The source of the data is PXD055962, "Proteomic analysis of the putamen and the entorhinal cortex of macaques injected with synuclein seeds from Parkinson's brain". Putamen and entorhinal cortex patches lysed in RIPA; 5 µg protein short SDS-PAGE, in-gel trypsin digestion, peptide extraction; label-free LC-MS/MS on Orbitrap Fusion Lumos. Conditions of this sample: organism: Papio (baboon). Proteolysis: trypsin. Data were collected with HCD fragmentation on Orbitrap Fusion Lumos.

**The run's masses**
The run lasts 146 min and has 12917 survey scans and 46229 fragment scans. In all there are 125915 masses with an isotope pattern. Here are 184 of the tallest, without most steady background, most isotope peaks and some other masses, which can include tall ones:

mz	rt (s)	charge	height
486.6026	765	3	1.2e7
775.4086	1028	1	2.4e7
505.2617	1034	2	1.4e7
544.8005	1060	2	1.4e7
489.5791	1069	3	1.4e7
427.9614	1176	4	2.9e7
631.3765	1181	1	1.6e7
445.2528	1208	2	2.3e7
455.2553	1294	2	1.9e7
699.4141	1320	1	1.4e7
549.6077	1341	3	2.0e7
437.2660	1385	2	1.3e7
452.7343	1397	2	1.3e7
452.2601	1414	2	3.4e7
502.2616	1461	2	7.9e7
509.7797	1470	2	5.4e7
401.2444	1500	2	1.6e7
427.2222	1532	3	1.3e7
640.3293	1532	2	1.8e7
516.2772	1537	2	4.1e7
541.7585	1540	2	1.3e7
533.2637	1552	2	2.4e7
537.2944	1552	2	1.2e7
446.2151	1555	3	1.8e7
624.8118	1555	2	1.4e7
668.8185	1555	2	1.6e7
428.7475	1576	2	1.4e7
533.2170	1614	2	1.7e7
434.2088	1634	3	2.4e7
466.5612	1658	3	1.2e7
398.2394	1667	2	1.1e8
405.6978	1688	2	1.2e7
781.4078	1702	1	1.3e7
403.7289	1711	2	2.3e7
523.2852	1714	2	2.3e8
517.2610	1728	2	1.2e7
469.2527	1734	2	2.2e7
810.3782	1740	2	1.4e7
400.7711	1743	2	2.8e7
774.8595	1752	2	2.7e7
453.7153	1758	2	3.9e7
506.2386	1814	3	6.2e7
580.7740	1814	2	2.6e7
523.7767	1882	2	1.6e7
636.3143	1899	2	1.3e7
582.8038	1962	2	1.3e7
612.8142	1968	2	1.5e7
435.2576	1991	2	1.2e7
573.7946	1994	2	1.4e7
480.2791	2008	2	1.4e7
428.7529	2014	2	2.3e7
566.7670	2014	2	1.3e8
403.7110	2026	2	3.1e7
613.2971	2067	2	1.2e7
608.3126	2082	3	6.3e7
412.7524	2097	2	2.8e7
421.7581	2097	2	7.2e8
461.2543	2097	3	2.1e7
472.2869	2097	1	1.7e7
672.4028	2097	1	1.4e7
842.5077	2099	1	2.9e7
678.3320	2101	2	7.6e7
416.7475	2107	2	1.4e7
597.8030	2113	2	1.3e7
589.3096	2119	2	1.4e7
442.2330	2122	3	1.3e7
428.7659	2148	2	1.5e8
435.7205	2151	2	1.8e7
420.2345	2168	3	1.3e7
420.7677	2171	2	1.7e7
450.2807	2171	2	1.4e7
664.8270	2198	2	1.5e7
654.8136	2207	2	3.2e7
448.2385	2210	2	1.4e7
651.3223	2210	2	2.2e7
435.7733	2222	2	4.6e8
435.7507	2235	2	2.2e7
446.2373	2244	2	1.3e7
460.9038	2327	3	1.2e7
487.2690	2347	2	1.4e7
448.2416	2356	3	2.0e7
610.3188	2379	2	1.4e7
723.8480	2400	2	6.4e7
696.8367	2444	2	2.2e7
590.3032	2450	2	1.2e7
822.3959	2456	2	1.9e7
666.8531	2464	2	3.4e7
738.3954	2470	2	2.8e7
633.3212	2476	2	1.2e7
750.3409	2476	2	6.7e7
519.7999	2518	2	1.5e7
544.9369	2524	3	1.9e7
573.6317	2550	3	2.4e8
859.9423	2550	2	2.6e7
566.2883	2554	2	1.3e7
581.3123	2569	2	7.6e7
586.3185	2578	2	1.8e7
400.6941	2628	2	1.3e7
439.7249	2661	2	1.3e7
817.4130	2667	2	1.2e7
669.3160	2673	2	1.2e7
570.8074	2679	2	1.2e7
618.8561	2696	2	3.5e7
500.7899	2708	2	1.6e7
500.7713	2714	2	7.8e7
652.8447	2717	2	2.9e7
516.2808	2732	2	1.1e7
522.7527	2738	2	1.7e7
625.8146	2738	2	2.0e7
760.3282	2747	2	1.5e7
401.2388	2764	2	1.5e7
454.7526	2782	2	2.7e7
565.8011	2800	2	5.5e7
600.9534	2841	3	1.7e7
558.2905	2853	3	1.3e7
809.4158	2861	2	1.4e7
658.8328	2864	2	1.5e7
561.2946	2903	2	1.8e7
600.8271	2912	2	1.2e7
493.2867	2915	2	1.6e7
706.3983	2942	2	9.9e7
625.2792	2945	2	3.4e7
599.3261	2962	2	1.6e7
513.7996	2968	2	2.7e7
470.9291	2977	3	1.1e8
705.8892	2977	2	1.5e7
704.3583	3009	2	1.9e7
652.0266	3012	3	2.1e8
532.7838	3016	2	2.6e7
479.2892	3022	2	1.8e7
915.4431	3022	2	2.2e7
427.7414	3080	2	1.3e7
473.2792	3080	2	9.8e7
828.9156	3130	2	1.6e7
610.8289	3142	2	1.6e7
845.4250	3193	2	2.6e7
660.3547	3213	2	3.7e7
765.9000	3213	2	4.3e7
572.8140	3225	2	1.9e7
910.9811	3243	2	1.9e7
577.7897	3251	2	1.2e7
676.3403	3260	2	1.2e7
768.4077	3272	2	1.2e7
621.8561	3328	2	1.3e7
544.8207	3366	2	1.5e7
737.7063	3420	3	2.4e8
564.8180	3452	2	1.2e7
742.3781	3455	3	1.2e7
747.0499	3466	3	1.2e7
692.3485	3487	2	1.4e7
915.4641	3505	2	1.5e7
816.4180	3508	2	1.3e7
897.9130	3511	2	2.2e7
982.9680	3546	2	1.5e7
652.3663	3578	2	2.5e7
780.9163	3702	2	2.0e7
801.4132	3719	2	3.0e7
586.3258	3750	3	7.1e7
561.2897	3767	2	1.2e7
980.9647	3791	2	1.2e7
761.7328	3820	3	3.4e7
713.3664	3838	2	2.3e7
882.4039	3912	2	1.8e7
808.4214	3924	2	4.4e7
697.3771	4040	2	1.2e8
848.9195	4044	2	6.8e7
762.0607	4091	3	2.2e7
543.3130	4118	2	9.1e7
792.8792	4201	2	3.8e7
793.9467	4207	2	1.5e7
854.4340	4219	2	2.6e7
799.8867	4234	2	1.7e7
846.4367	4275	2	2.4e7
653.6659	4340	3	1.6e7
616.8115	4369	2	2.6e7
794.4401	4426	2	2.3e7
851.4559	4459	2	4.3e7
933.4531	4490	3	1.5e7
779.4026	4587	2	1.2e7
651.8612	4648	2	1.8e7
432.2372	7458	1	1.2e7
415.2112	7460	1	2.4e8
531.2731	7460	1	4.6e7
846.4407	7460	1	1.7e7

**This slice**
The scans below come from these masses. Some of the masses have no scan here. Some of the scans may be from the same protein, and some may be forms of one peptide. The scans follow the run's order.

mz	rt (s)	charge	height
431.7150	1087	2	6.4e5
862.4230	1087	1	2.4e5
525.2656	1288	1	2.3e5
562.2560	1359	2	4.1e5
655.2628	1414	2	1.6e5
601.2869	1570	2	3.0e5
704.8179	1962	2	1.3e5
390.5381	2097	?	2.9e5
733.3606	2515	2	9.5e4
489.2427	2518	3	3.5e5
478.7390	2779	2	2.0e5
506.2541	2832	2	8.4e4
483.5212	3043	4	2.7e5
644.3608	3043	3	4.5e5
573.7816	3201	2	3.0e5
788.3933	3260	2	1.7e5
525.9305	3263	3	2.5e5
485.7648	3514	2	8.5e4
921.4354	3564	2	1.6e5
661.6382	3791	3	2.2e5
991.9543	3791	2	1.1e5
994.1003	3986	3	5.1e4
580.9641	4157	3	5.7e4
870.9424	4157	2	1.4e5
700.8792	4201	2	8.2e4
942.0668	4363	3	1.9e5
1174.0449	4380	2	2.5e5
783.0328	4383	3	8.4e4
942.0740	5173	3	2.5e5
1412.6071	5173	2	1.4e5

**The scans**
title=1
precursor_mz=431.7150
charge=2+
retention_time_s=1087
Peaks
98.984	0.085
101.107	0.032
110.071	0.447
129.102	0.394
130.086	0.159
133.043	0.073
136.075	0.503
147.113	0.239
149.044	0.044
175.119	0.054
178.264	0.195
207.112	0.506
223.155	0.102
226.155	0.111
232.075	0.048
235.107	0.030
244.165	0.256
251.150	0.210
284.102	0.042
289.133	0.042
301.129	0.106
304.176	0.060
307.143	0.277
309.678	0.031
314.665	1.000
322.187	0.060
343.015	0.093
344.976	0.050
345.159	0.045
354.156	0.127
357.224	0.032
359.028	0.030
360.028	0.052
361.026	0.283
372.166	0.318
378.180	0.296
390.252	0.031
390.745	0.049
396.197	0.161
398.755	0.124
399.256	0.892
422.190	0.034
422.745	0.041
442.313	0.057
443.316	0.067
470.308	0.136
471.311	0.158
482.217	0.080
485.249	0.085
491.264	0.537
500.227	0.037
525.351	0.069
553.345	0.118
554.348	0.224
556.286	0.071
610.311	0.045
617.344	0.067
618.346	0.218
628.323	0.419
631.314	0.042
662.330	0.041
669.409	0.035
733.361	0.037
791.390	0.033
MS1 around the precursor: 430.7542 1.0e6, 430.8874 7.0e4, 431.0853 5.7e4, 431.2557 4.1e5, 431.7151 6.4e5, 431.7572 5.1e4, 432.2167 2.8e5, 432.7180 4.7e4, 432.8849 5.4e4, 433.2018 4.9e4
Plausible peptides: {"AYHLAC[Carbamidomethyl]K": "firm, 99%"}
Source protein: Protein kinase C and casein kinase substrate in neurons protein 1 (PACSIN1, A0A096NHL6, Papio anubis)
Annotated peaks: 101.107: Imm-K | 110.071: Imm-H | 129.102: y1-H2O | 130.086: y1-NH3 | 133.043: Imm-C(cam) | 136.075: Imm-Y | 147.113: y1 | 207.112: a2 | 223.155: internal HL-CO | 232.075: internal AC[Carbamidomethyl] | 235.107: b2 | 251.150: internal HL | 289.133: y2-H2O | 301.129: internal YH | 307.143: y2 | 314.665: y5²⁺ | 322.187: internal HLA | 345.159: internal LAC[Carbamidomethyl] | 354.156: b3-H2O | 372.166: b3 | 378.180: y3 | 396.197: y6²⁺ | 482.217: internal HLAC[Carbamidomethyl] | 485.249: b4 | 491.264: y4 | 556.286: b5 | 628.323: y5 | 791.390: y6

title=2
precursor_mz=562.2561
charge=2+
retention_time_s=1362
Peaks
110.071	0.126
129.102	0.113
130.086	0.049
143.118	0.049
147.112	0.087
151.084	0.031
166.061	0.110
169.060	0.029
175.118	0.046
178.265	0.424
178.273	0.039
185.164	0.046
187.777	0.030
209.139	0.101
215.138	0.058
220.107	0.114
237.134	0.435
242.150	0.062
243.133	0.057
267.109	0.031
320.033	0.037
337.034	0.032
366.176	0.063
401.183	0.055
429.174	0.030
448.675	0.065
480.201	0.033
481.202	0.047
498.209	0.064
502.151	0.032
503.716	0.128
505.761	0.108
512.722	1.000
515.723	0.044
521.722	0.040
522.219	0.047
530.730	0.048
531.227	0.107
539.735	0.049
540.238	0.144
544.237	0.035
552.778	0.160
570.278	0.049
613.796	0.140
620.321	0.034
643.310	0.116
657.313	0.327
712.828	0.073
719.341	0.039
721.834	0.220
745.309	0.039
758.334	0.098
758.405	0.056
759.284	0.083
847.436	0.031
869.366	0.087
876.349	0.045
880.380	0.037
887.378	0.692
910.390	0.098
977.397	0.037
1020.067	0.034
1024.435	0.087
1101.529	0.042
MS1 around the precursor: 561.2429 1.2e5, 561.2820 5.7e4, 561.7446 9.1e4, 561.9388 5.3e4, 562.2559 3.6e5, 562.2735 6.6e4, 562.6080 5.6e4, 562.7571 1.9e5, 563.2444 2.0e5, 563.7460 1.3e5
Plausible peptides: {"VHEDIEMTK and a sodium ion in place of a proton (+21.982 Da), position not fixed by the fragments": "good, 90%"}
Source protein: Amino acid transporter (SLC1A2, A0A2I3LZQ5, Papio anubis)
Annotated peaks: 110.071: Imm-H | 129.102: y1-H2O | 130.086: y1-NH3 | 147.112: y1 | 209.139: a2 | 237.134: b2 | 267.109: internal HE | 366.176: b3 | 480.201: b8-H2O²⁺ | 481.202: b4 | 503.716: y8-H2O²⁺ | 512.722: y8²⁺ | 643.310: y5 | 745.309: b6 | 758.334: y6 | 869.366: y7-H2O | 876.349: b7 | 887.378: y7 | 977.397: b8 | 1024.435: y8

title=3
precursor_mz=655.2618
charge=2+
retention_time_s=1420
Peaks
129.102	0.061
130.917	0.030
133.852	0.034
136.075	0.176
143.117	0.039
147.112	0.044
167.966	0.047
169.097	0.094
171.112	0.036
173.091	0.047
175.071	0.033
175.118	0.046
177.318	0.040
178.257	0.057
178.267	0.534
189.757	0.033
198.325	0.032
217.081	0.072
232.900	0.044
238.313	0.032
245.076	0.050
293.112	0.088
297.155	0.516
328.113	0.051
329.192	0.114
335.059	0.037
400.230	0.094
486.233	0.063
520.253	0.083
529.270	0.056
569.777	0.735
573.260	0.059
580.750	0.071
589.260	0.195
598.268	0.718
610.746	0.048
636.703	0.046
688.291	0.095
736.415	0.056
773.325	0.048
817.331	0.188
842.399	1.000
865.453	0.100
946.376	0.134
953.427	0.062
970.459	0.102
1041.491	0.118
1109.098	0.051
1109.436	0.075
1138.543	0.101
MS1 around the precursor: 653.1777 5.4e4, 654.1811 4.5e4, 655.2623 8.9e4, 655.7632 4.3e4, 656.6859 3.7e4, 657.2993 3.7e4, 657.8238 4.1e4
Plausible peptides: {"EAYEEDEDGPR": "good, 90%"}
Source protein: DnaJ heat shock protein family (Hsp40) member A4 (DNAJA4, A0A2I3LY88, Papio anubis)
Annotated peaks: 136.075: Imm-Y | 173.091: a2 | 175.118: y1 | 329.192: y3 | 573.260: y5 | 688.291: y6 | 817.331: y7 | 946.376: y8 | 1109.436: y9
Looks chimeric with: VAPAQPSEEGPAR, charge 2, m/z 654.83; its peaks: 171.112: b2 | 400.230: y4 | 529.270: y5 | 842.399: y8 | 970.459: y9 | 1041.491: y10 | 1138.543: y11

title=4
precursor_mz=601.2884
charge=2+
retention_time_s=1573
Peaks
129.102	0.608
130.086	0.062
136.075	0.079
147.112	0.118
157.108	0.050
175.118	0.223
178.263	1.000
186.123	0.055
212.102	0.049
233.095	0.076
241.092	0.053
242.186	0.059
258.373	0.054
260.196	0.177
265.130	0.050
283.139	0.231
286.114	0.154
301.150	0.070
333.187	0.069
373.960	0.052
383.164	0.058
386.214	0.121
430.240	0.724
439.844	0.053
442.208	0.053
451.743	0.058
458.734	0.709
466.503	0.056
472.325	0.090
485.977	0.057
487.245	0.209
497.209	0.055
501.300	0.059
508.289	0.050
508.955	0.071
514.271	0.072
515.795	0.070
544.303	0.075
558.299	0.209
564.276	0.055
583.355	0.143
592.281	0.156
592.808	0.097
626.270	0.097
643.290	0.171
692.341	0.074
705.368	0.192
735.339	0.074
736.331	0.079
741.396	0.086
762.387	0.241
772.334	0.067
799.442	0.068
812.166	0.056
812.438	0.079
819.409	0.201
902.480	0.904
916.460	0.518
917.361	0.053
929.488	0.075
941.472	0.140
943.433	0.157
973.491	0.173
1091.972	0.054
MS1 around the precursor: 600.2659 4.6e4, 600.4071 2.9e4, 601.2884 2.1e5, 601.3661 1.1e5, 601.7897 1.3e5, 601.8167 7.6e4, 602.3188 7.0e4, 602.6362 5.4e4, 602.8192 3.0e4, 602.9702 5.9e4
Plausible peptides: {"GGGGGPGGFQPASR": "firm, 99%"}
Source protein: Purine rich element binding protein B (PURB, A0A8I5NBI0, Papio anubis)
Annotated peaks: 157.108: y1-H2O | 175.118: y1 | 212.102: internal GGP | 286.114: b5 | 333.187: y3 | 383.164: b6 | 430.240: y4 | 458.734: y9²⁺ | 487.245: y10²⁺ | 497.209: b8 | 558.299: y5 | 592.281: p-H2O²⁺ | 626.270: b9-H2O | 705.368: y6 | 762.387: y7 | 772.334: b10 | 819.409: y8 | 916.460: y9 | 973.491: y10

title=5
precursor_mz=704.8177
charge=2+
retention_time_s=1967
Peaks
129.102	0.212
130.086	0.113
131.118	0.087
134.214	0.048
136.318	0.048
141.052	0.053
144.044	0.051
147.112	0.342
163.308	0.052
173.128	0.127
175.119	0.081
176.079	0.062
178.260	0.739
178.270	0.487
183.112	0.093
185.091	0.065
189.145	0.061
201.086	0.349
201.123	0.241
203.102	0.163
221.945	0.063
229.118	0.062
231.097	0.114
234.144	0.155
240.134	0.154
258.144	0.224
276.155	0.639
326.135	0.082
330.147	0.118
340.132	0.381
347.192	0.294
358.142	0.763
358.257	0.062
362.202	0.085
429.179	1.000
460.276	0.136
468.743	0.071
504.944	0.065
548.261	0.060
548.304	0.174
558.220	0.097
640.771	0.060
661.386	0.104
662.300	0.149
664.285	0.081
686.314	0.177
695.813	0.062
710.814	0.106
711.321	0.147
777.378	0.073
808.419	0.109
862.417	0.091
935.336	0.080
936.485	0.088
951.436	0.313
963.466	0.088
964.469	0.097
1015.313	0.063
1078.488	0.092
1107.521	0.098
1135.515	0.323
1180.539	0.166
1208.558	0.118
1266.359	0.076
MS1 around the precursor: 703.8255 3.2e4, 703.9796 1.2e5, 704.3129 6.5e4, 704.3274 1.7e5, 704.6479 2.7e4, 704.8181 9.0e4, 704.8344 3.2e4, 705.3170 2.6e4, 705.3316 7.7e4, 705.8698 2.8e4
Plausible peptides: {"LC[Carbamidomethyl]GDTSLNNMQR": "good, 90%"}
Source protein: Importin-5 (IPO5, A0A096MPU2, Papio anubis)
Annotated peaks: 175.119: y1 | 548.261: y4 | 662.300: y5 | 695.813: p-H2O²⁺ | 862.417: y7 | 963.466: y8 | 964.469: y8+i | 1078.488: y9 | 1135.515: y10
Looks chimeric with: EVDEQM[Oxidation]LSVQSK, charge 2, m/z 704.83; its peaks: 147.112: y1 | 229.118: b2 | 234.144: y2 | 362.202: y3 | 548.304: y5 | 661.386: y6 | 808.419: y7 | 936.485: y8

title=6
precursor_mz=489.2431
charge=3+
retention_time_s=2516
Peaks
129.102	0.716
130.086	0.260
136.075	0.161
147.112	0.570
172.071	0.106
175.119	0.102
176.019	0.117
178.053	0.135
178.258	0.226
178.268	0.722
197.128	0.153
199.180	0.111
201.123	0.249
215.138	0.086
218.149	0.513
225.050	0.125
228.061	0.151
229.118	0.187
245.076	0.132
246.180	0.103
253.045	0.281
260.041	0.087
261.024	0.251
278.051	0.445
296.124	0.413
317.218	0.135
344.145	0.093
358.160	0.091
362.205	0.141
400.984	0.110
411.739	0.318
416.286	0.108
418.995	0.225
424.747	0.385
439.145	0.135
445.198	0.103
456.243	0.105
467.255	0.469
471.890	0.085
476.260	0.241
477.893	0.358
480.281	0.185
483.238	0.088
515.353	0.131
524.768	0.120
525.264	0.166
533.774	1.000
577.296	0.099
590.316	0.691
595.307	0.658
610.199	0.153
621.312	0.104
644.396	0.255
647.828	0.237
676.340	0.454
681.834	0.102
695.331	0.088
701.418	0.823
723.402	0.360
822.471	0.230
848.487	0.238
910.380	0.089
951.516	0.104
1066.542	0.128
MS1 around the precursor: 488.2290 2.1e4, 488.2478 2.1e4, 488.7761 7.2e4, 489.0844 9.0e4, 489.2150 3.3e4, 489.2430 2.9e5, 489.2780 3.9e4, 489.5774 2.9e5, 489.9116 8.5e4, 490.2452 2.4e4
Plausible peptides: {"NGDLDEVKDYVAK": "firm, 99%"}
Source protein: Myotrophin (MTPN, A0A096MWD2, Papio anubis)
Annotated peaks: 129.102: y1-H2O | 130.086: y1-NH3 | 136.075: Imm-Y | 147.112: y1 | 172.071: b2 | 201.123: y2-NH3 | 218.149: y2 | 229.118: internal DL | 245.076: internal DE | 317.218: y3 | 344.145: internal DLD | 358.160: internal LDE | 362.205: y6²⁺ | 411.739: y7²⁺ | 467.255: y8-H2O²⁺ | 476.260: y8²⁺ | 480.281: y4 | 483.238: p-H2O³⁺ | 524.768: y9-H2O²⁺ | 525.264: y9-NH3²⁺ | 533.774: y9²⁺ | 577.296: y5-H2O | 590.316: y10²⁺ | 595.307: y5 | 647.828: y11²⁺ | 676.340: y12²⁺ | 723.402: y6 | 822.471: y7 | 951.516: y8 | 1066.542: y9

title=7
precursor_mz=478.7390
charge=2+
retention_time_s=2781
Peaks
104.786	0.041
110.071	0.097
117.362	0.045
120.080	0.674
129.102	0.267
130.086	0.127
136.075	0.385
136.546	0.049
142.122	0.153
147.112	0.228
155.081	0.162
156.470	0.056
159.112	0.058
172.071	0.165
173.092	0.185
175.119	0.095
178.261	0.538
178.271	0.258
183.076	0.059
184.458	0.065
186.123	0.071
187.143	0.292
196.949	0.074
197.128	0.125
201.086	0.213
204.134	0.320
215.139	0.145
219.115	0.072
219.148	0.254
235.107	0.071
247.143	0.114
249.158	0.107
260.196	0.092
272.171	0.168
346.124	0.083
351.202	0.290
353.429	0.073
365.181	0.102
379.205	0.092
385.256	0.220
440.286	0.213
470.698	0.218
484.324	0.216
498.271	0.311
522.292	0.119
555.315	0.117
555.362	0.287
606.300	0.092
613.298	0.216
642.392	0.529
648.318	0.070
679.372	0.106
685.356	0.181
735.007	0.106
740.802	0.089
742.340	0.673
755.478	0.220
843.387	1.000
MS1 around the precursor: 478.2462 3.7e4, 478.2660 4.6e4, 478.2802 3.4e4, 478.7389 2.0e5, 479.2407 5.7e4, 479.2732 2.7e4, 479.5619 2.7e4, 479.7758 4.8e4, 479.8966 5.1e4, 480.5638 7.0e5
Plausible peptides: {"ITEDFFGK": "firm, 99%"}
Source protein: Versican core protein (VCAN, A0A2I3M813, Papio anubis)
Annotated peaks: 120.080: Imm-F | 129.102: y1-H2O | 130.086: y1-NH3 | 147.112: y1 | 186.123: y2-H2O | 187.143: a2 | 197.128: b2-H2O | 204.134: y2 | 215.139: b2 | 346.124: internal TED | 351.202: y3 | 498.271: y4 | 613.298: y5 | 742.340: y6 | 843.387: y7
Looks chimeric with: EALSAVLPR, charge 2, m/z 478.28; its peaks: 175.119: y1 | 201.086: b2 | 272.171: y2 | 385.256: y3 | 484.324: y4 | 555.362: y5 | 642.392: y6 | 755.478: y7

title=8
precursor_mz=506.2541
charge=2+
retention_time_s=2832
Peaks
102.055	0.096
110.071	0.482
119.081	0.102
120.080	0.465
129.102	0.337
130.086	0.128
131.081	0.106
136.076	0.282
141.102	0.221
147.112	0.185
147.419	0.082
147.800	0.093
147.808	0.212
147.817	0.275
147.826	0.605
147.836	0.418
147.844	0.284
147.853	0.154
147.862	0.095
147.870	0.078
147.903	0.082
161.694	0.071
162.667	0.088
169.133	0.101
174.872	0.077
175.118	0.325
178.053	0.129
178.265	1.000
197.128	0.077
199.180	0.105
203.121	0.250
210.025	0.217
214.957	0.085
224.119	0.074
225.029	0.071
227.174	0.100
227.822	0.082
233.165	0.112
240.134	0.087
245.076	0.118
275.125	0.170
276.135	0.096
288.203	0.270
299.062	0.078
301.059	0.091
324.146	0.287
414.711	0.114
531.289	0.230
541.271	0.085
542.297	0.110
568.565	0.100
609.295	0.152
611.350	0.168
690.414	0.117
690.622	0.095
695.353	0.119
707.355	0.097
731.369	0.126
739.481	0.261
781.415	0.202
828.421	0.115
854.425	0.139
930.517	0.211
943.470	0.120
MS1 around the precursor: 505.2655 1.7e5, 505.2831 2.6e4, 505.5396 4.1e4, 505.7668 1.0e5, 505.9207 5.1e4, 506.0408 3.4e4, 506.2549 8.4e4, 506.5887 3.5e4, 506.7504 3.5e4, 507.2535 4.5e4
Plausible peptides: no peptide assigned

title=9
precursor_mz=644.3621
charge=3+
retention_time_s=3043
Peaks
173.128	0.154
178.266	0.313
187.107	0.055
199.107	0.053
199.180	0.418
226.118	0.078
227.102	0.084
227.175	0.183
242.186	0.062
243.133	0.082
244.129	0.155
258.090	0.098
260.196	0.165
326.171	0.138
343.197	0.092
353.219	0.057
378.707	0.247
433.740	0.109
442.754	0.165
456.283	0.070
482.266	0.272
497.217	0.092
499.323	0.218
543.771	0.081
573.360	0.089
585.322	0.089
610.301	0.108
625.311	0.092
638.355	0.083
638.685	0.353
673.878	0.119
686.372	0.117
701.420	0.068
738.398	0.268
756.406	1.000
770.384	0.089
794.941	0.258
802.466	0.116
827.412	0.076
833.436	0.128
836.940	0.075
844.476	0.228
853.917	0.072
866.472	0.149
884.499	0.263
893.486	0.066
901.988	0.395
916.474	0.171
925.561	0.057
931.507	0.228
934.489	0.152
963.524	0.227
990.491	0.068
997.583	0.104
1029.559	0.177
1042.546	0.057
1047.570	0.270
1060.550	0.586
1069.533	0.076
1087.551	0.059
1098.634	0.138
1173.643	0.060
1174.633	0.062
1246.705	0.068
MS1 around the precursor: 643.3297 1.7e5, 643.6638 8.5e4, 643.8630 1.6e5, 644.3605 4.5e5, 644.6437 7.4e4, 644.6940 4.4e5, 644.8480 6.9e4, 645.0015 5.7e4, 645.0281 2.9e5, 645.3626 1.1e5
Plausible peptides: {"KDVLETFTIKPC[Carbamidomethyl]PAAIK": "firm, 99%"}
Source protein: Tetraspanin (CD9, A0A2I3N1K6, Papio anubis)
Annotated peaks: 226.118: b2-H2O | 227.102: b2-NH3 | 242.186: y2-H2O | 243.133: internal LE | 244.129: b2 | 258.090: internal PC[Carbamidomethyl] | 260.196: y2 | 326.171: b3-NH3 | 343.197: b3 | 353.219: internal PAAI | 378.707: y7²⁺ | 442.754: y8²⁺ | 456.283: b4 | 497.217: internal PC[Carbamidomethyl]PAA | 499.323: y5 | 585.322: b5 | 610.301: internal PC[Carbamidomethyl]PAAI | 638.355: p-H2O³⁺ | 638.685: p-NH3³⁺ | 673.878: y12²⁺ | 686.372: b6 | 738.398: y13²⁺ | 756.406: y7 | 794.941: y14²⁺ | 833.436: b7 | 844.476: y15²⁺ | 884.499: y8 | 901.988: y16²⁺ | 916.474: b8-H2O | 934.489: b8 | 997.583: y9 | 1029.559: b9-H2O | 1047.570: b9 | 1098.634: y10
Looks chimeric with: LLEETQAELLK, charge 2, m/z 643.86; its peaks: 227.175: b2 | 573.360: y5 | 701.420: y6 | 802.466: y7 | 931.507: y8 | 1060.550: y9

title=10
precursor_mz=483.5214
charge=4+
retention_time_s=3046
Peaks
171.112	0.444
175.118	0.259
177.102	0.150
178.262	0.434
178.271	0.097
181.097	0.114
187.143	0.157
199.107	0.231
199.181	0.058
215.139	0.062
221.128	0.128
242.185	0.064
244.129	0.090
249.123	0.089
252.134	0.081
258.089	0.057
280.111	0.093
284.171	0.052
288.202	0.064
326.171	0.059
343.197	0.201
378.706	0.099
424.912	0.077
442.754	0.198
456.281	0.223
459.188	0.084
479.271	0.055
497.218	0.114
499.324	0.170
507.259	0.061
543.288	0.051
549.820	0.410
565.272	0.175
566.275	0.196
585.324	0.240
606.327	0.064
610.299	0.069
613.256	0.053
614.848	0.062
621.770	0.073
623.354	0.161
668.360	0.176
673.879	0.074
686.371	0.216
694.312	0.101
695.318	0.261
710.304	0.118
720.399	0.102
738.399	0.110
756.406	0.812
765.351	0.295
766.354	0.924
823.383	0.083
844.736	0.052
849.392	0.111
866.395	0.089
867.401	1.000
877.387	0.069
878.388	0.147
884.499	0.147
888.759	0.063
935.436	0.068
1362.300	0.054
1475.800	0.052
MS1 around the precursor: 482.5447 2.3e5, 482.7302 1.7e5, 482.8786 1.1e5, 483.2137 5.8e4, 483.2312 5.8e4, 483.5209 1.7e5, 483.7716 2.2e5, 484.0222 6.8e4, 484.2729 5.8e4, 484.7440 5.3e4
Same neutral mass as scan 9, at another charge and at about the same time. Shared peaks include scan 9's b6, y5, y7, y7²⁺, y8, y8²⁺, y12²⁺ and y13²⁺.
Plausible peptides: {"KDVLETFTIKPC[Carbamidomethyl]PAAIK": "firm, 99%"}
Source protein: Tetraspanin (CD9, A0A2I3N1K6, Papio anubis)
Annotated peaks: 242.185: y2-H2O | 244.129: b2 | 326.171: b3-NH3 | 343.197: b3 | 378.706: y7²⁺ | 424.912: b11³⁺ | 442.754: y8²⁺ | 456.281: b4 | 497.218: internal PC[Carbamidomethyl]PAA | 499.324: y5 | 549.820: y10²⁺ | 585.324: b5 | 610.299: internal PC[Carbamidomethyl]PAAI | 623.354: y11²⁺ | 668.360: b6-H2O | 673.879: y12²⁺ | 686.371: b6 | 738.399: y13²⁺ | 756.406: y7 | 884.499: y8 | 1475.800: y13

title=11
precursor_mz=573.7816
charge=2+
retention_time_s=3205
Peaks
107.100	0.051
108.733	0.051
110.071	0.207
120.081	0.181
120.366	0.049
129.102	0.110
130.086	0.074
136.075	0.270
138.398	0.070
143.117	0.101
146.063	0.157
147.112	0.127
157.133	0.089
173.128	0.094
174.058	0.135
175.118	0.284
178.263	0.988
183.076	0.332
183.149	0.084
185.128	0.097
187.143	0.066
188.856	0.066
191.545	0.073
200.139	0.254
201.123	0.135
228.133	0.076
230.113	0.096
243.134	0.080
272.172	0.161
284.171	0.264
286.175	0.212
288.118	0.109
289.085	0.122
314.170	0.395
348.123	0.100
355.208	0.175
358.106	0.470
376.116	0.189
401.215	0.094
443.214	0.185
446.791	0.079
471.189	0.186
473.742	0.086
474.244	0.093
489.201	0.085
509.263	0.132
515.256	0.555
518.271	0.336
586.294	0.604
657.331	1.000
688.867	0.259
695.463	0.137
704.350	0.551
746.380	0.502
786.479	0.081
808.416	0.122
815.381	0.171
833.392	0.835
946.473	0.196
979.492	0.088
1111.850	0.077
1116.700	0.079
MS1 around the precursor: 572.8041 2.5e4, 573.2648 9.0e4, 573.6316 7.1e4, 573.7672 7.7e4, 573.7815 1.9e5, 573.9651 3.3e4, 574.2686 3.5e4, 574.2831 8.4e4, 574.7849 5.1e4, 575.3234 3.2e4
Plausible peptides: {"[Acetyl]-SALEWYAHK": "firm, 99%"}
Source protein: Acyl-coenzyme A thioesterase MBLAC2 (MBLAC2, A0A096N277, Papio anubis)
Annotated peaks: 110.071: Imm-H | 129.102: y1-H2O | 130.086: y1-NH3 | 136.075: Imm-Y | 147.112: y1 | 183.076: b2-H2O | 284.171: y2 | 286.175: a3 | 314.170: b3 | 355.208: y3 | 443.214: b4 | 473.742: y7²⁺ | 474.244: y7²⁺+i | 509.263: y8²⁺ | 518.271: y4 | 704.350: y5 | 815.381: y6-H2O | 833.392: y6 | 946.473: y7

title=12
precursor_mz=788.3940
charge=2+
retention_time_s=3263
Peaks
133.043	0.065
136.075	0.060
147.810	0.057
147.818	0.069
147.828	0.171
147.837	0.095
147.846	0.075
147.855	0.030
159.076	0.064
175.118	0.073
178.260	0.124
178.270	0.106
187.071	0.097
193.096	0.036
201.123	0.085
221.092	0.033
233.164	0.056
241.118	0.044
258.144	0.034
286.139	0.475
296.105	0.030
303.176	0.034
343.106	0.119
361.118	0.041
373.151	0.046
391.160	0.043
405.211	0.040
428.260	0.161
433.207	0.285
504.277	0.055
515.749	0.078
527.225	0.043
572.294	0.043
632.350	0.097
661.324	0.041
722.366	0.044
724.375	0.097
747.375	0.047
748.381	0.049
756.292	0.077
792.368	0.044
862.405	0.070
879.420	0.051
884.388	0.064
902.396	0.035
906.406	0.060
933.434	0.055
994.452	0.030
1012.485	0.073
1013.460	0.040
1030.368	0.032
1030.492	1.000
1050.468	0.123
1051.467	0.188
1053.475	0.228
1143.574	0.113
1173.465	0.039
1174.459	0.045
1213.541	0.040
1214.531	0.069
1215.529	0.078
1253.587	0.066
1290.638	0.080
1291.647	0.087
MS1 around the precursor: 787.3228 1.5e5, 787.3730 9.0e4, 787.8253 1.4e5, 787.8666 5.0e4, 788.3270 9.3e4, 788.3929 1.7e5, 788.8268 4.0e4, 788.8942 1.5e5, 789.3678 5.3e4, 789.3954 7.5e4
Plausible peptides: {"DAVFIPAGWDNDKK": "firm, 99%"}
Source protein: Dynein light intermediate chain (DYNC1LI1, A0A2I3LR59, Papio anubis)
Annotated peaks: 159.076: a2 | 187.071: b2 | 258.144: a3 | 286.139: b3 | 405.211: a4 | 433.207: b4 | 504.277: y4 | 515.749: y9²⁺ | 527.225: internal PAGWD | 572.294: y10²⁺ | 722.366: y13-NH3²⁺ | 862.405: y7 | 933.434: y8 | 1012.485: y9-H2O | 1013.460: y9-NH3 | 1030.492: y9 | 1143.574: y10 | 1290.638: y11 | 1291.647: y11+i
Looks chimeric with: EAC[Carbamidomethyl]YGDMDGFPGVR, charge 2, m/z 787.32; its peaks: 175.118: y1 | 361.118: b3 | 428.260: y4 | 632.350: y6 | 747.375: y7 | 1050.468: y10

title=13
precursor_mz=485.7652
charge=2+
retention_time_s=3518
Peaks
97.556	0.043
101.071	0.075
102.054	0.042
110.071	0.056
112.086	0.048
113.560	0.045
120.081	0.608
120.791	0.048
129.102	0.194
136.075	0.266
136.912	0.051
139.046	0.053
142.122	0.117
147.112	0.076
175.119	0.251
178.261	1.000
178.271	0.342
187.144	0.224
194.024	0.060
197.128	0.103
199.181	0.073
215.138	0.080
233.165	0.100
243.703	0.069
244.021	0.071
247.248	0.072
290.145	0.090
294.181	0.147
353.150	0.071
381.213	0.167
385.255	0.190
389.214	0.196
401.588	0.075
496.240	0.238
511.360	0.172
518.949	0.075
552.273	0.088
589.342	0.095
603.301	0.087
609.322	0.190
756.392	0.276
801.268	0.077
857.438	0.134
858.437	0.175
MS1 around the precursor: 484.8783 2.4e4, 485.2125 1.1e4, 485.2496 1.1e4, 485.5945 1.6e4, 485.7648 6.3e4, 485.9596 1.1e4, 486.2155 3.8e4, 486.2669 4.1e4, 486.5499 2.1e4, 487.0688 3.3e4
Plausible peptides: {"LTFLN[Deamidated]SFK": "firm, 99%"}
Source protein: V-type proton ATPase subunit a (ATP6V0A1, A0A096P5T1, Papio anubis)
Annotated peaks: 120.081: Imm-F | 129.102: y1-H2O | 147.112: y1 | 187.144: a2 | 197.128: b2-H2O | 215.138: b2 | 294.181: y2 | 381.213: y3 | 496.240: y4 | 609.322: y5 | 756.392: y6 | 857.438: y7

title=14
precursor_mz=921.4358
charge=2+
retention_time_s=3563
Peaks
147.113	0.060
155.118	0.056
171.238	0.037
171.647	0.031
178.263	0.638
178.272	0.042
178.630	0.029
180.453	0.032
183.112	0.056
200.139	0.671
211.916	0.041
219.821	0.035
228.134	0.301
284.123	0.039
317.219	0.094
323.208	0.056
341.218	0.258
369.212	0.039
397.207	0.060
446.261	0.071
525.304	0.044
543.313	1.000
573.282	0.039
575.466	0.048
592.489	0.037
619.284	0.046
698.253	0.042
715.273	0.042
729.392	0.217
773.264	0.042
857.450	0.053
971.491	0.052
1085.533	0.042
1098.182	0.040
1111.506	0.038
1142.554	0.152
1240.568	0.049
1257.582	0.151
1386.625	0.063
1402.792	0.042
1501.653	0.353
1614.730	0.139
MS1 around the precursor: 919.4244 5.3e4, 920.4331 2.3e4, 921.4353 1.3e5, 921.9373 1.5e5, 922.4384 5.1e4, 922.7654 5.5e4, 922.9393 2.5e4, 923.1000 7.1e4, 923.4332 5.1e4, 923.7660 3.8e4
Plausible peptides: {"NLIDEDGNNQWPEGLK": "firm, 99%"}
Source protein: Importin-5 (IPO5, A0A096MPU2, Papio anubis)
Annotated peaks: 147.113: y1 | 200.139: a2 | 228.134: b2 | 284.123: internal PEG | 317.219: y3 | 323.208: b3-H2O | 341.218: b3 | 397.207: internal PEGL | 446.261: y4 | 525.304: y5-H2O | 543.313: y5 | 729.392: y6 | 857.450: y7 | 971.491: y8 | 1085.533: y9 | 1142.554: y10 | 1257.582: y11 | 1386.625: y12 | 1501.653: y13 | 1614.730: y14

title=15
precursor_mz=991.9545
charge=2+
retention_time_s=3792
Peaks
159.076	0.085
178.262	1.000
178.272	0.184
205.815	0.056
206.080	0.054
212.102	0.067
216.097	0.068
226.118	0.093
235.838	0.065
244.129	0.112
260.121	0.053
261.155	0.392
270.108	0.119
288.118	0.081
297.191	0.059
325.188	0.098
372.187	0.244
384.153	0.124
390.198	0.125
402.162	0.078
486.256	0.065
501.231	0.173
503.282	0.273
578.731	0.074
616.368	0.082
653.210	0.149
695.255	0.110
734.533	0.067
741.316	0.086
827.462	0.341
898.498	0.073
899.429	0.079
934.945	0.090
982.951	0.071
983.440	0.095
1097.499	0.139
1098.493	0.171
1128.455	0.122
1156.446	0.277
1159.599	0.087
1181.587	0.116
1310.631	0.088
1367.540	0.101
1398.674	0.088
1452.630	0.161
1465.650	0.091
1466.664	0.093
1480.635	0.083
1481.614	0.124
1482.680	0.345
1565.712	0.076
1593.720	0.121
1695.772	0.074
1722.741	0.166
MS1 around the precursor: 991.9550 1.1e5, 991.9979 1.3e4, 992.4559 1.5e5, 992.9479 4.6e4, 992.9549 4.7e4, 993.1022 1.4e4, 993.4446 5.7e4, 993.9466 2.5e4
Plausible peptides: {"DATNVGDEGGFAPNILENK with a sodium ion in place of a proton (+21.982 Da); the site is not settled": "good, 90%"}
Source protein: phosphopyruvate hydratase (A0A096MWA8, Papio anubis)
Annotated peaks: 159.076: a2 | 212.102: internal PN | 216.097: internal TN | 244.129: y2-NH3 | 260.121: a3 | 261.155: y2 | 270.108: b3-H2O | 288.118: b3 | 325.188: internal PNI | 372.187: y3-H2O | 384.153: b4-H2O | 390.198: y3 | 402.162: b4 | 486.256: y4-NH3 | 501.231: b5 | 503.282: y4 | 616.368: y5 | 827.462: y7 | 898.498: y8 | 982.951: p-H2O²⁺ | 983.440: p-NH3²⁺ | 1128.455: a12 | 1156.446: b12 | 1159.599: y11 | 1310.631: y12 | 1367.540: b14 | 1452.630: a15 | 1465.650: y14-NH3 | 1466.664: y14-NH3+i | 1480.635: b15 | 1482.680: y14 | 1565.712: a16 | 1593.720: b16 | 1695.772: y16 | 1722.741: b17

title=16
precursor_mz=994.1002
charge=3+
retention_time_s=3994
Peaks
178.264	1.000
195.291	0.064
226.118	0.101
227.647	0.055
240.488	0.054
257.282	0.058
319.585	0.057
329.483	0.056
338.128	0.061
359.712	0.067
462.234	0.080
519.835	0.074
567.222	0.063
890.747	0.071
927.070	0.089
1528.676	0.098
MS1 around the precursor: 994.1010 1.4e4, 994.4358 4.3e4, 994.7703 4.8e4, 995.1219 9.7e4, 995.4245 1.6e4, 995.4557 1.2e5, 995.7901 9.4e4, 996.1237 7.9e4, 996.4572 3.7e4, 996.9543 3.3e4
Plausible peptides: {"TTPQYMENMEQVFEQC[Carbamidomethyl]QQFEEKR": "tentative, 60%"}
Source protein: Protein kinase C and casein kinase substrate in neurons protein 1 (PACSIN1, A0A096NHL6, Papio anubis), if the peptide is right
Annotated peaks: 1528.676: y11

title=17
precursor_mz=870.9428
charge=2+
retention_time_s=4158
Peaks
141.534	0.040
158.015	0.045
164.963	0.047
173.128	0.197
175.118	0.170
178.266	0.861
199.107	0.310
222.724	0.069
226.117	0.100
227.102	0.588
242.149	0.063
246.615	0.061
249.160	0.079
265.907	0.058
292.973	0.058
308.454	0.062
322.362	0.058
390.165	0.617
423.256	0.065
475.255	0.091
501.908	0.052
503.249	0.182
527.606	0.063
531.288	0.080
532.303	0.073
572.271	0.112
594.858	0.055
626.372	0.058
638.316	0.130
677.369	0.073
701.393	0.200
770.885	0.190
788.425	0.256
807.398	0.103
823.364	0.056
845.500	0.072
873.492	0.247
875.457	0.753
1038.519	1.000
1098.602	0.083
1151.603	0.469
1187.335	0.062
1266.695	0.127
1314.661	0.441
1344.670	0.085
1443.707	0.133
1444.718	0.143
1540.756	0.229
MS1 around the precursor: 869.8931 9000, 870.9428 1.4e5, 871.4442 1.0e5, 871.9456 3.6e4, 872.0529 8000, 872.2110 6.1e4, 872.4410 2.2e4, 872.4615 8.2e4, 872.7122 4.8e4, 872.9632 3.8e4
Plausible peptides: {"SLPEYLYSSGLLQDR": "firm, 99%"}
Source protein: Acyl-coenzyme A thioesterase MBLAC2 (MBLAC2, A0A096N277, Papio anubis)
Annotated peaks: 173.128: a2 | 175.118: y1 | 199.107: internal PE-CO | 227.102: internal PE | 242.149: internal LQ | 390.165: internal PEY | 503.249: internal LPEY | 531.288: y4 | 572.271: b5-H2O | 701.393: y6 | 770.885: y13²⁺ | 788.425: y7 | 875.457: y8 | 1038.519: y9 | 1151.603: y10 | 1314.661: y11 | 1443.707: y12 | 1444.718: y12+i | 1540.756: y13

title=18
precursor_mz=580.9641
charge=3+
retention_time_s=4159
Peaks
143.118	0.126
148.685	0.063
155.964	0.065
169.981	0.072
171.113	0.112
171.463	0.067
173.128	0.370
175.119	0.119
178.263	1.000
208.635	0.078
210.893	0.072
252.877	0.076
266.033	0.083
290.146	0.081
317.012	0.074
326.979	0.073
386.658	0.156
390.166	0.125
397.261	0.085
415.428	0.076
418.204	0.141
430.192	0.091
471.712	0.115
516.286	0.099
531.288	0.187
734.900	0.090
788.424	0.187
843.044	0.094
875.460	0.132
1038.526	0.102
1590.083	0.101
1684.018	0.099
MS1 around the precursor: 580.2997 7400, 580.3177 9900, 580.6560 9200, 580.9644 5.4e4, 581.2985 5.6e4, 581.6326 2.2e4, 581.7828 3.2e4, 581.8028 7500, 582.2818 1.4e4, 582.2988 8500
Same neutral mass as scan 17, in a different charge state and at about the same time. The peaks in common include that scan's y1, y4, y7, y8 and y9.
Plausible peptides: {"SLPEYLYSSGLLQDR": "firm, 99%"}
Source protein: Acyl-coenzyme A thioesterase MBLAC2 (MBLAC2, A0A096N277, Papio anubis)
Annotated peaks: 173.128: a2 | 175.119: y1 | 290.146: y2 | 390.166: internal PEY | 418.204: y3 | 531.288: y4 | 788.424: y7 | 875.460: y8 | 1038.526: y9

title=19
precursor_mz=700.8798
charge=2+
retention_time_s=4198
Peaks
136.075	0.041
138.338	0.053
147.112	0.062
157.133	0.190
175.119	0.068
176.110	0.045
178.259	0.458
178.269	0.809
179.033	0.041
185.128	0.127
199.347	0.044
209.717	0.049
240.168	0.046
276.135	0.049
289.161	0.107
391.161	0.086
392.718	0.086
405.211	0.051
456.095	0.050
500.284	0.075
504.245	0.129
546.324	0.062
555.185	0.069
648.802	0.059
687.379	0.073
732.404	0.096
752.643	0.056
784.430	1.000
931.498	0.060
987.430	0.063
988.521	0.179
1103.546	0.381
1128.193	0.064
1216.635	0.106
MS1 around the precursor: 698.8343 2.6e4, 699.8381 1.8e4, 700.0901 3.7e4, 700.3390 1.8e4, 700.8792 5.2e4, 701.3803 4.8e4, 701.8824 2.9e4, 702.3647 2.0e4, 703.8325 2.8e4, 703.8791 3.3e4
Plausible peptides: {"ALIDGFPGVLENR": "firm, 99%"}
Source protein: Clavesin-1 (CLVS1, A0A096N535, Papio anubis)
Annotated peaks: 157.133: a2 | 175.119: y1 | 185.128: b2 | 289.161: y2 | 392.718: y7²⁺ | 687.379: y6 | 784.430: y7 | 931.498: y8 | 988.521: y9 | 1103.546: y10 | 1216.635: y11

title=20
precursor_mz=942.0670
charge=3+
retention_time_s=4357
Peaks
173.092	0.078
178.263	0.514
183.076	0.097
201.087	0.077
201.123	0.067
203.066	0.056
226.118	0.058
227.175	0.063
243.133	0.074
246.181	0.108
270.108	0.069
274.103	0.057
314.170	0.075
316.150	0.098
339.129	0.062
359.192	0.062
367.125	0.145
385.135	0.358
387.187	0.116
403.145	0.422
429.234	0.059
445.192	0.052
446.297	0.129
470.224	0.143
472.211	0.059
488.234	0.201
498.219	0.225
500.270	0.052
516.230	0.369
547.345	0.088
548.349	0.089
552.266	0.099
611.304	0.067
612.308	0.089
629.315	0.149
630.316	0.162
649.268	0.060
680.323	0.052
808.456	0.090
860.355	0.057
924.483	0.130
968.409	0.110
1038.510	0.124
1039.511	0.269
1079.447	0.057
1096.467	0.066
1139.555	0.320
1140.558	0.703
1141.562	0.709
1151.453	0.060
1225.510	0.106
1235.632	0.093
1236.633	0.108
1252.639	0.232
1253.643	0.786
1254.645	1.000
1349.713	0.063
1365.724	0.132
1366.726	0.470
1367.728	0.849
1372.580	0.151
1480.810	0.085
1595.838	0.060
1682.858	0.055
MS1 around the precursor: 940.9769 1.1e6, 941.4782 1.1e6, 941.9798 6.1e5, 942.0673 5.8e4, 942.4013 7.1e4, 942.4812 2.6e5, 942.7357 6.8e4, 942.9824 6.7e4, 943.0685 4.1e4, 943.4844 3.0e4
Plausible peptides: {"TTPQYMENMEQVFEQC[Carbamidomethyl]QQFEEK": "good, 90%"}
Source protein: Protein kinase C and casein kinase substrate in neurons protein 1 (PACSIN1, A0A096NHL6, Papio anubis)
Annotated peaks: 387.187: y3-H2O | 552.266: y4 | 680.323: y5 | 968.409: y7 | 1079.447: y8-NH3 | 1096.467: y8 | 1372.580: y10
Looks chimeric with: EASDIILTDDNFTSIVK, charge 2, m/z 940.98; its peaks: 201.087: b2 | 246.181: y2 | 403.145: b4 | 446.297: y4 | 516.230: b5 | 547.345: y5 | 629.315: b6 | 808.456: y7 | 1038.510: y9 | 1139.555: y10 | 1252.639: y11 | 1365.724: y12

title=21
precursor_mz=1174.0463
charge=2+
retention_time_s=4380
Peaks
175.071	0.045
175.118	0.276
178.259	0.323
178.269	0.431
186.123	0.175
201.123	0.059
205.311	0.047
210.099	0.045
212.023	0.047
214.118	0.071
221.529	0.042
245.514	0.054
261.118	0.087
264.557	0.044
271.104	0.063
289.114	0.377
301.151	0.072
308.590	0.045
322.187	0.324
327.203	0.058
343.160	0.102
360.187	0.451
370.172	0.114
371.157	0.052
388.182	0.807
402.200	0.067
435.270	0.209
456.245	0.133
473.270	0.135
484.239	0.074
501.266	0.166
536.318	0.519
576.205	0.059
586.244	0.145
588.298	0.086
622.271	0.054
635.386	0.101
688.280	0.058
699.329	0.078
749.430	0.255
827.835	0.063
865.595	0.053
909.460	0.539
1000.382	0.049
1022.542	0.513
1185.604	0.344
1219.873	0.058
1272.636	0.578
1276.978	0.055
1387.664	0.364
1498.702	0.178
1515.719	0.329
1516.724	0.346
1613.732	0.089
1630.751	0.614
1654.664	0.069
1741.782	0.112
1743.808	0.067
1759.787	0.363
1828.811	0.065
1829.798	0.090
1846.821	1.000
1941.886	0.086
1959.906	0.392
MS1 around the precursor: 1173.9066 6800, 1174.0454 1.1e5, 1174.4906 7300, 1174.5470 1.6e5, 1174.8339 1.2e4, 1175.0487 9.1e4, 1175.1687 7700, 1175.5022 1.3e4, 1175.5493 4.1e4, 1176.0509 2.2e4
Plausible peptides: {"SSNVLSEDQDSYLC[Carbamidomethyl]NVTLFR": "firm, 99%"}
Source protein: V-type proton ATPase subunit C (ATP6V1C1, A0A096N107, Papio anubis)
Annotated peaks: 175.071: b2 | 175.118: y1 | 186.123: internal NV-CO | 201.123: internal LS | 214.118: internal NV | 261.118: a3 | 271.104: b3-H2O | 289.114: b3 | 301.151: internal SNV | 322.187: y2 | 327.203: internal NVL | 360.187: a4 | 370.172: b4-H2O | 371.157: b4-NH3 | 388.182: b4 | 435.270: y3 | 473.270: a5 | 484.239: b5-NH3 | 501.266: b5 | 536.318: y4 | 588.298: b6 | 635.386: y5 | 699.329: b7-H2O | 749.430: y6 | 909.460: y7 | 1022.542: y8 | 1185.604: y9 | 1272.636: y10 | 1387.664: y11 | 1498.702: y12-NH3 | 1515.719: y12 | 1516.724: y12+i | 1613.732: y13-NH3 | 1630.751: y13 | 1741.782: y14-H2O | 1759.787: y14 | 1828.811: y15-H2O | 1829.798: y15-NH3 | 1846.821: y15 | 1941.886: y16-H2O | 1959.906: y16

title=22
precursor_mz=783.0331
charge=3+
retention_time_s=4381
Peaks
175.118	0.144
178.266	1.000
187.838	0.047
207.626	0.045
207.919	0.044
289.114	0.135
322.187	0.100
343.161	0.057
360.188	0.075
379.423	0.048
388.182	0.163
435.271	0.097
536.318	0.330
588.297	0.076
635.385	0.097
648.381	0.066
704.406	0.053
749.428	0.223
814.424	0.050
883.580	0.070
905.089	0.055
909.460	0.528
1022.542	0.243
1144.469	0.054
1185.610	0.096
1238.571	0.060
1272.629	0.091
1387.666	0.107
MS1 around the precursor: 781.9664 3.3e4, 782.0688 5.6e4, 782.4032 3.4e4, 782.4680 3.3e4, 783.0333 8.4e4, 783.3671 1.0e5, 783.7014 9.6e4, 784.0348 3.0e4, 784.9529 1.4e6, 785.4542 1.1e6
The same neutral mass as scan 21, at another charge and at about the same time. Shared peaks include that scan's y4, y5, y6, y7, y8, y9, y10 and y11.
Plausible peptides: {"SSNVLSEDQDSYLC[Carbamidomethyl]NVTLFR": "firm, 99%"}
Source protein: V-type proton ATPase subunit C (ATP6V1C1, A0A096N107, Papio anubis)
Annotated peaks: 175.118: y1 | 289.114: b3 | 322.187: y2 | 360.188: a4 | 388.182: b4 | 435.271: y3 | 536.318: y4 | 588.297: b6 | 635.385: y5 | 749.428: y6 | 909.460: y7 | 1022.542: y8 | 1144.469: b11-H2O | 1185.610: y9 | 1272.629: y10 | 1387.666: y11

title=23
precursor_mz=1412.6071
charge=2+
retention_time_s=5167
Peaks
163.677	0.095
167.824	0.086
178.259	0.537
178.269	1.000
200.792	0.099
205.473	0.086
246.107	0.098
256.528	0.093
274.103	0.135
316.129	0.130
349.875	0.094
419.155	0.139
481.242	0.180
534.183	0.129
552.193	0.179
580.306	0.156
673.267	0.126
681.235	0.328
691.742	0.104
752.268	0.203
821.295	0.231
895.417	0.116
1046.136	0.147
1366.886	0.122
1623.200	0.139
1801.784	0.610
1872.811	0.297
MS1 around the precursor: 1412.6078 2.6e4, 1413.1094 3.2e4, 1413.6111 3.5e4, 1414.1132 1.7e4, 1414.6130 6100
Plausible peptides: {"[Acetyl]-SGSYDEASLAPEETTDSFWEVGNYK": "good, 90%"}
Source protein: Protein kinase C and casein kinase substrate in neurons protein 1 (PACSIN1, A0A096NHL6, Papio anubis)
Annotated peaks: 246.107: a3 | 274.103: b3 | 316.129: internal WE | 419.155: b4-H2O | 481.242: y4 | 534.183: b5-H2O | 552.193: b5 | 580.306: y5 | 673.267: internal PEETTD | 681.235: b6 | 752.268: b7 | 821.295: b8-H2O | 895.417: y7 | 1801.784: y15 | 1872.811: y16

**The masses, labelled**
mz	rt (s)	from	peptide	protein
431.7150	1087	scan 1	AYHLAC[Carbamidomethyl]K	PACSIN1
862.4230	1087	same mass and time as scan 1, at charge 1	AYHLAC[Carbamidomethyl]K	PACSIN1
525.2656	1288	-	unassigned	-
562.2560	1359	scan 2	VHEDIEMTK with a sodium ion in place of a proton (+21.982 Da); the site is not settled	SLC1A2
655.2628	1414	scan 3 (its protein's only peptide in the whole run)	EAYEEDEDGPR	DNAJA4 (rests on one peptide)
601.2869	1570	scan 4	GGGGGPGGFQPASR	PURB
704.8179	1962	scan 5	LC[Carbamidomethyl]GDTSLNNMQR	IPO5
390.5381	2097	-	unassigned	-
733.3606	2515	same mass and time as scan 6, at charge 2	NGDLDEVKDYVAK	MTPN
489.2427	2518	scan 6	NGDLDEVKDYVAK	MTPN
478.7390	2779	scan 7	ITEDFFGK	VCAN
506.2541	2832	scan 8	unassigned	-
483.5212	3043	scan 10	KDVLETFTIKPC[Carbamidomethyl]PAAIK	CD9
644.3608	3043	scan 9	KDVLETFTIKPC[Carbamidomethyl]PAAIK	CD9
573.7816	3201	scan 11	[Acetyl]-SALEWYAHK	MBLAC2
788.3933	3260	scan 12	DAVFIPAGWDNDKK	DYNC1LI1
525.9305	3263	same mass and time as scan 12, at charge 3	DAVFIPAGWDNDKK	DYNC1LI1
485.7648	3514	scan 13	LTFLN[Deamidated]SFK	ATP6V0A1
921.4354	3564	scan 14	NLIDEDGNNQWPEGLK	IPO5
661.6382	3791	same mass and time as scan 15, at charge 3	DATNVGDEGGFAPNILENK and a sodium ion in place of a proton (+21.982 Da), position not fixed by the fragments	phosphopyruvate hydratase (A0A096MWA8)
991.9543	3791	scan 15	DATNVGDEGGFAPNILENK with a sodium ion in place of a proton (+21.982 Da); the site is not settled	phosphopyruvate hydratase (A0A096MWA8)
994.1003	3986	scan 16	TTPQYMENMEQVFEQC[Carbamidomethyl]QQFEEKR (uncertain)	PACSIN1, if the peptide is right
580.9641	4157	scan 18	SLPEYLYSSGLLQDR	MBLAC2
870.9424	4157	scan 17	SLPEYLYSSGLLQDR	MBLAC2
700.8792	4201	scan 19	ALIDGFPGVLENR	CLVS1
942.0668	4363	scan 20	TTPQYMENMEQVFEQC[Carbamidomethyl]QQFEEK	PACSIN1
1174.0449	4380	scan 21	SSNVLSEDQDSYLC[Carbamidomethyl]NVTLFR	ATP6V1C1
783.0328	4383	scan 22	SSNVLSEDQDSYLC[Carbamidomethyl]NVTLFR	ATP6V1C1
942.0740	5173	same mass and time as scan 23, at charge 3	[Acetyl]-SGSYDEASLAPEETTDSFWEVGNYK	PACSIN1
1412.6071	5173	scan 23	[Acetyl]-SGSYDEASLAPEETTDSFWEVGNYK	PACSIN1

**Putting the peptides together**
- Scans 1, 20 and 23: 3 peptides of Protein kinase C and casein kinase substrate in neurons protein 1 (PACSIN1, A0A096NHL6, Papio anubis). These scans cover residues 2-26, 159-165 and 219-240 of its 444 residues. Scan 16 may belong here too.
- Scans 5 and 14: 2 peptides of Importin-5 (IPO5, A0A096MPU2, Papio anubis). These scans cover residues 137-152 and 283-294 of its 1115 residues.
- Scans 11, 17 and 18: 2 peptides of Acyl-coenzyme A thioesterase MBLAC2 (MBLAC2, A0A096N277, Papio anubis). These scans cover residues 2-10 and 52-66 of its 279 residues.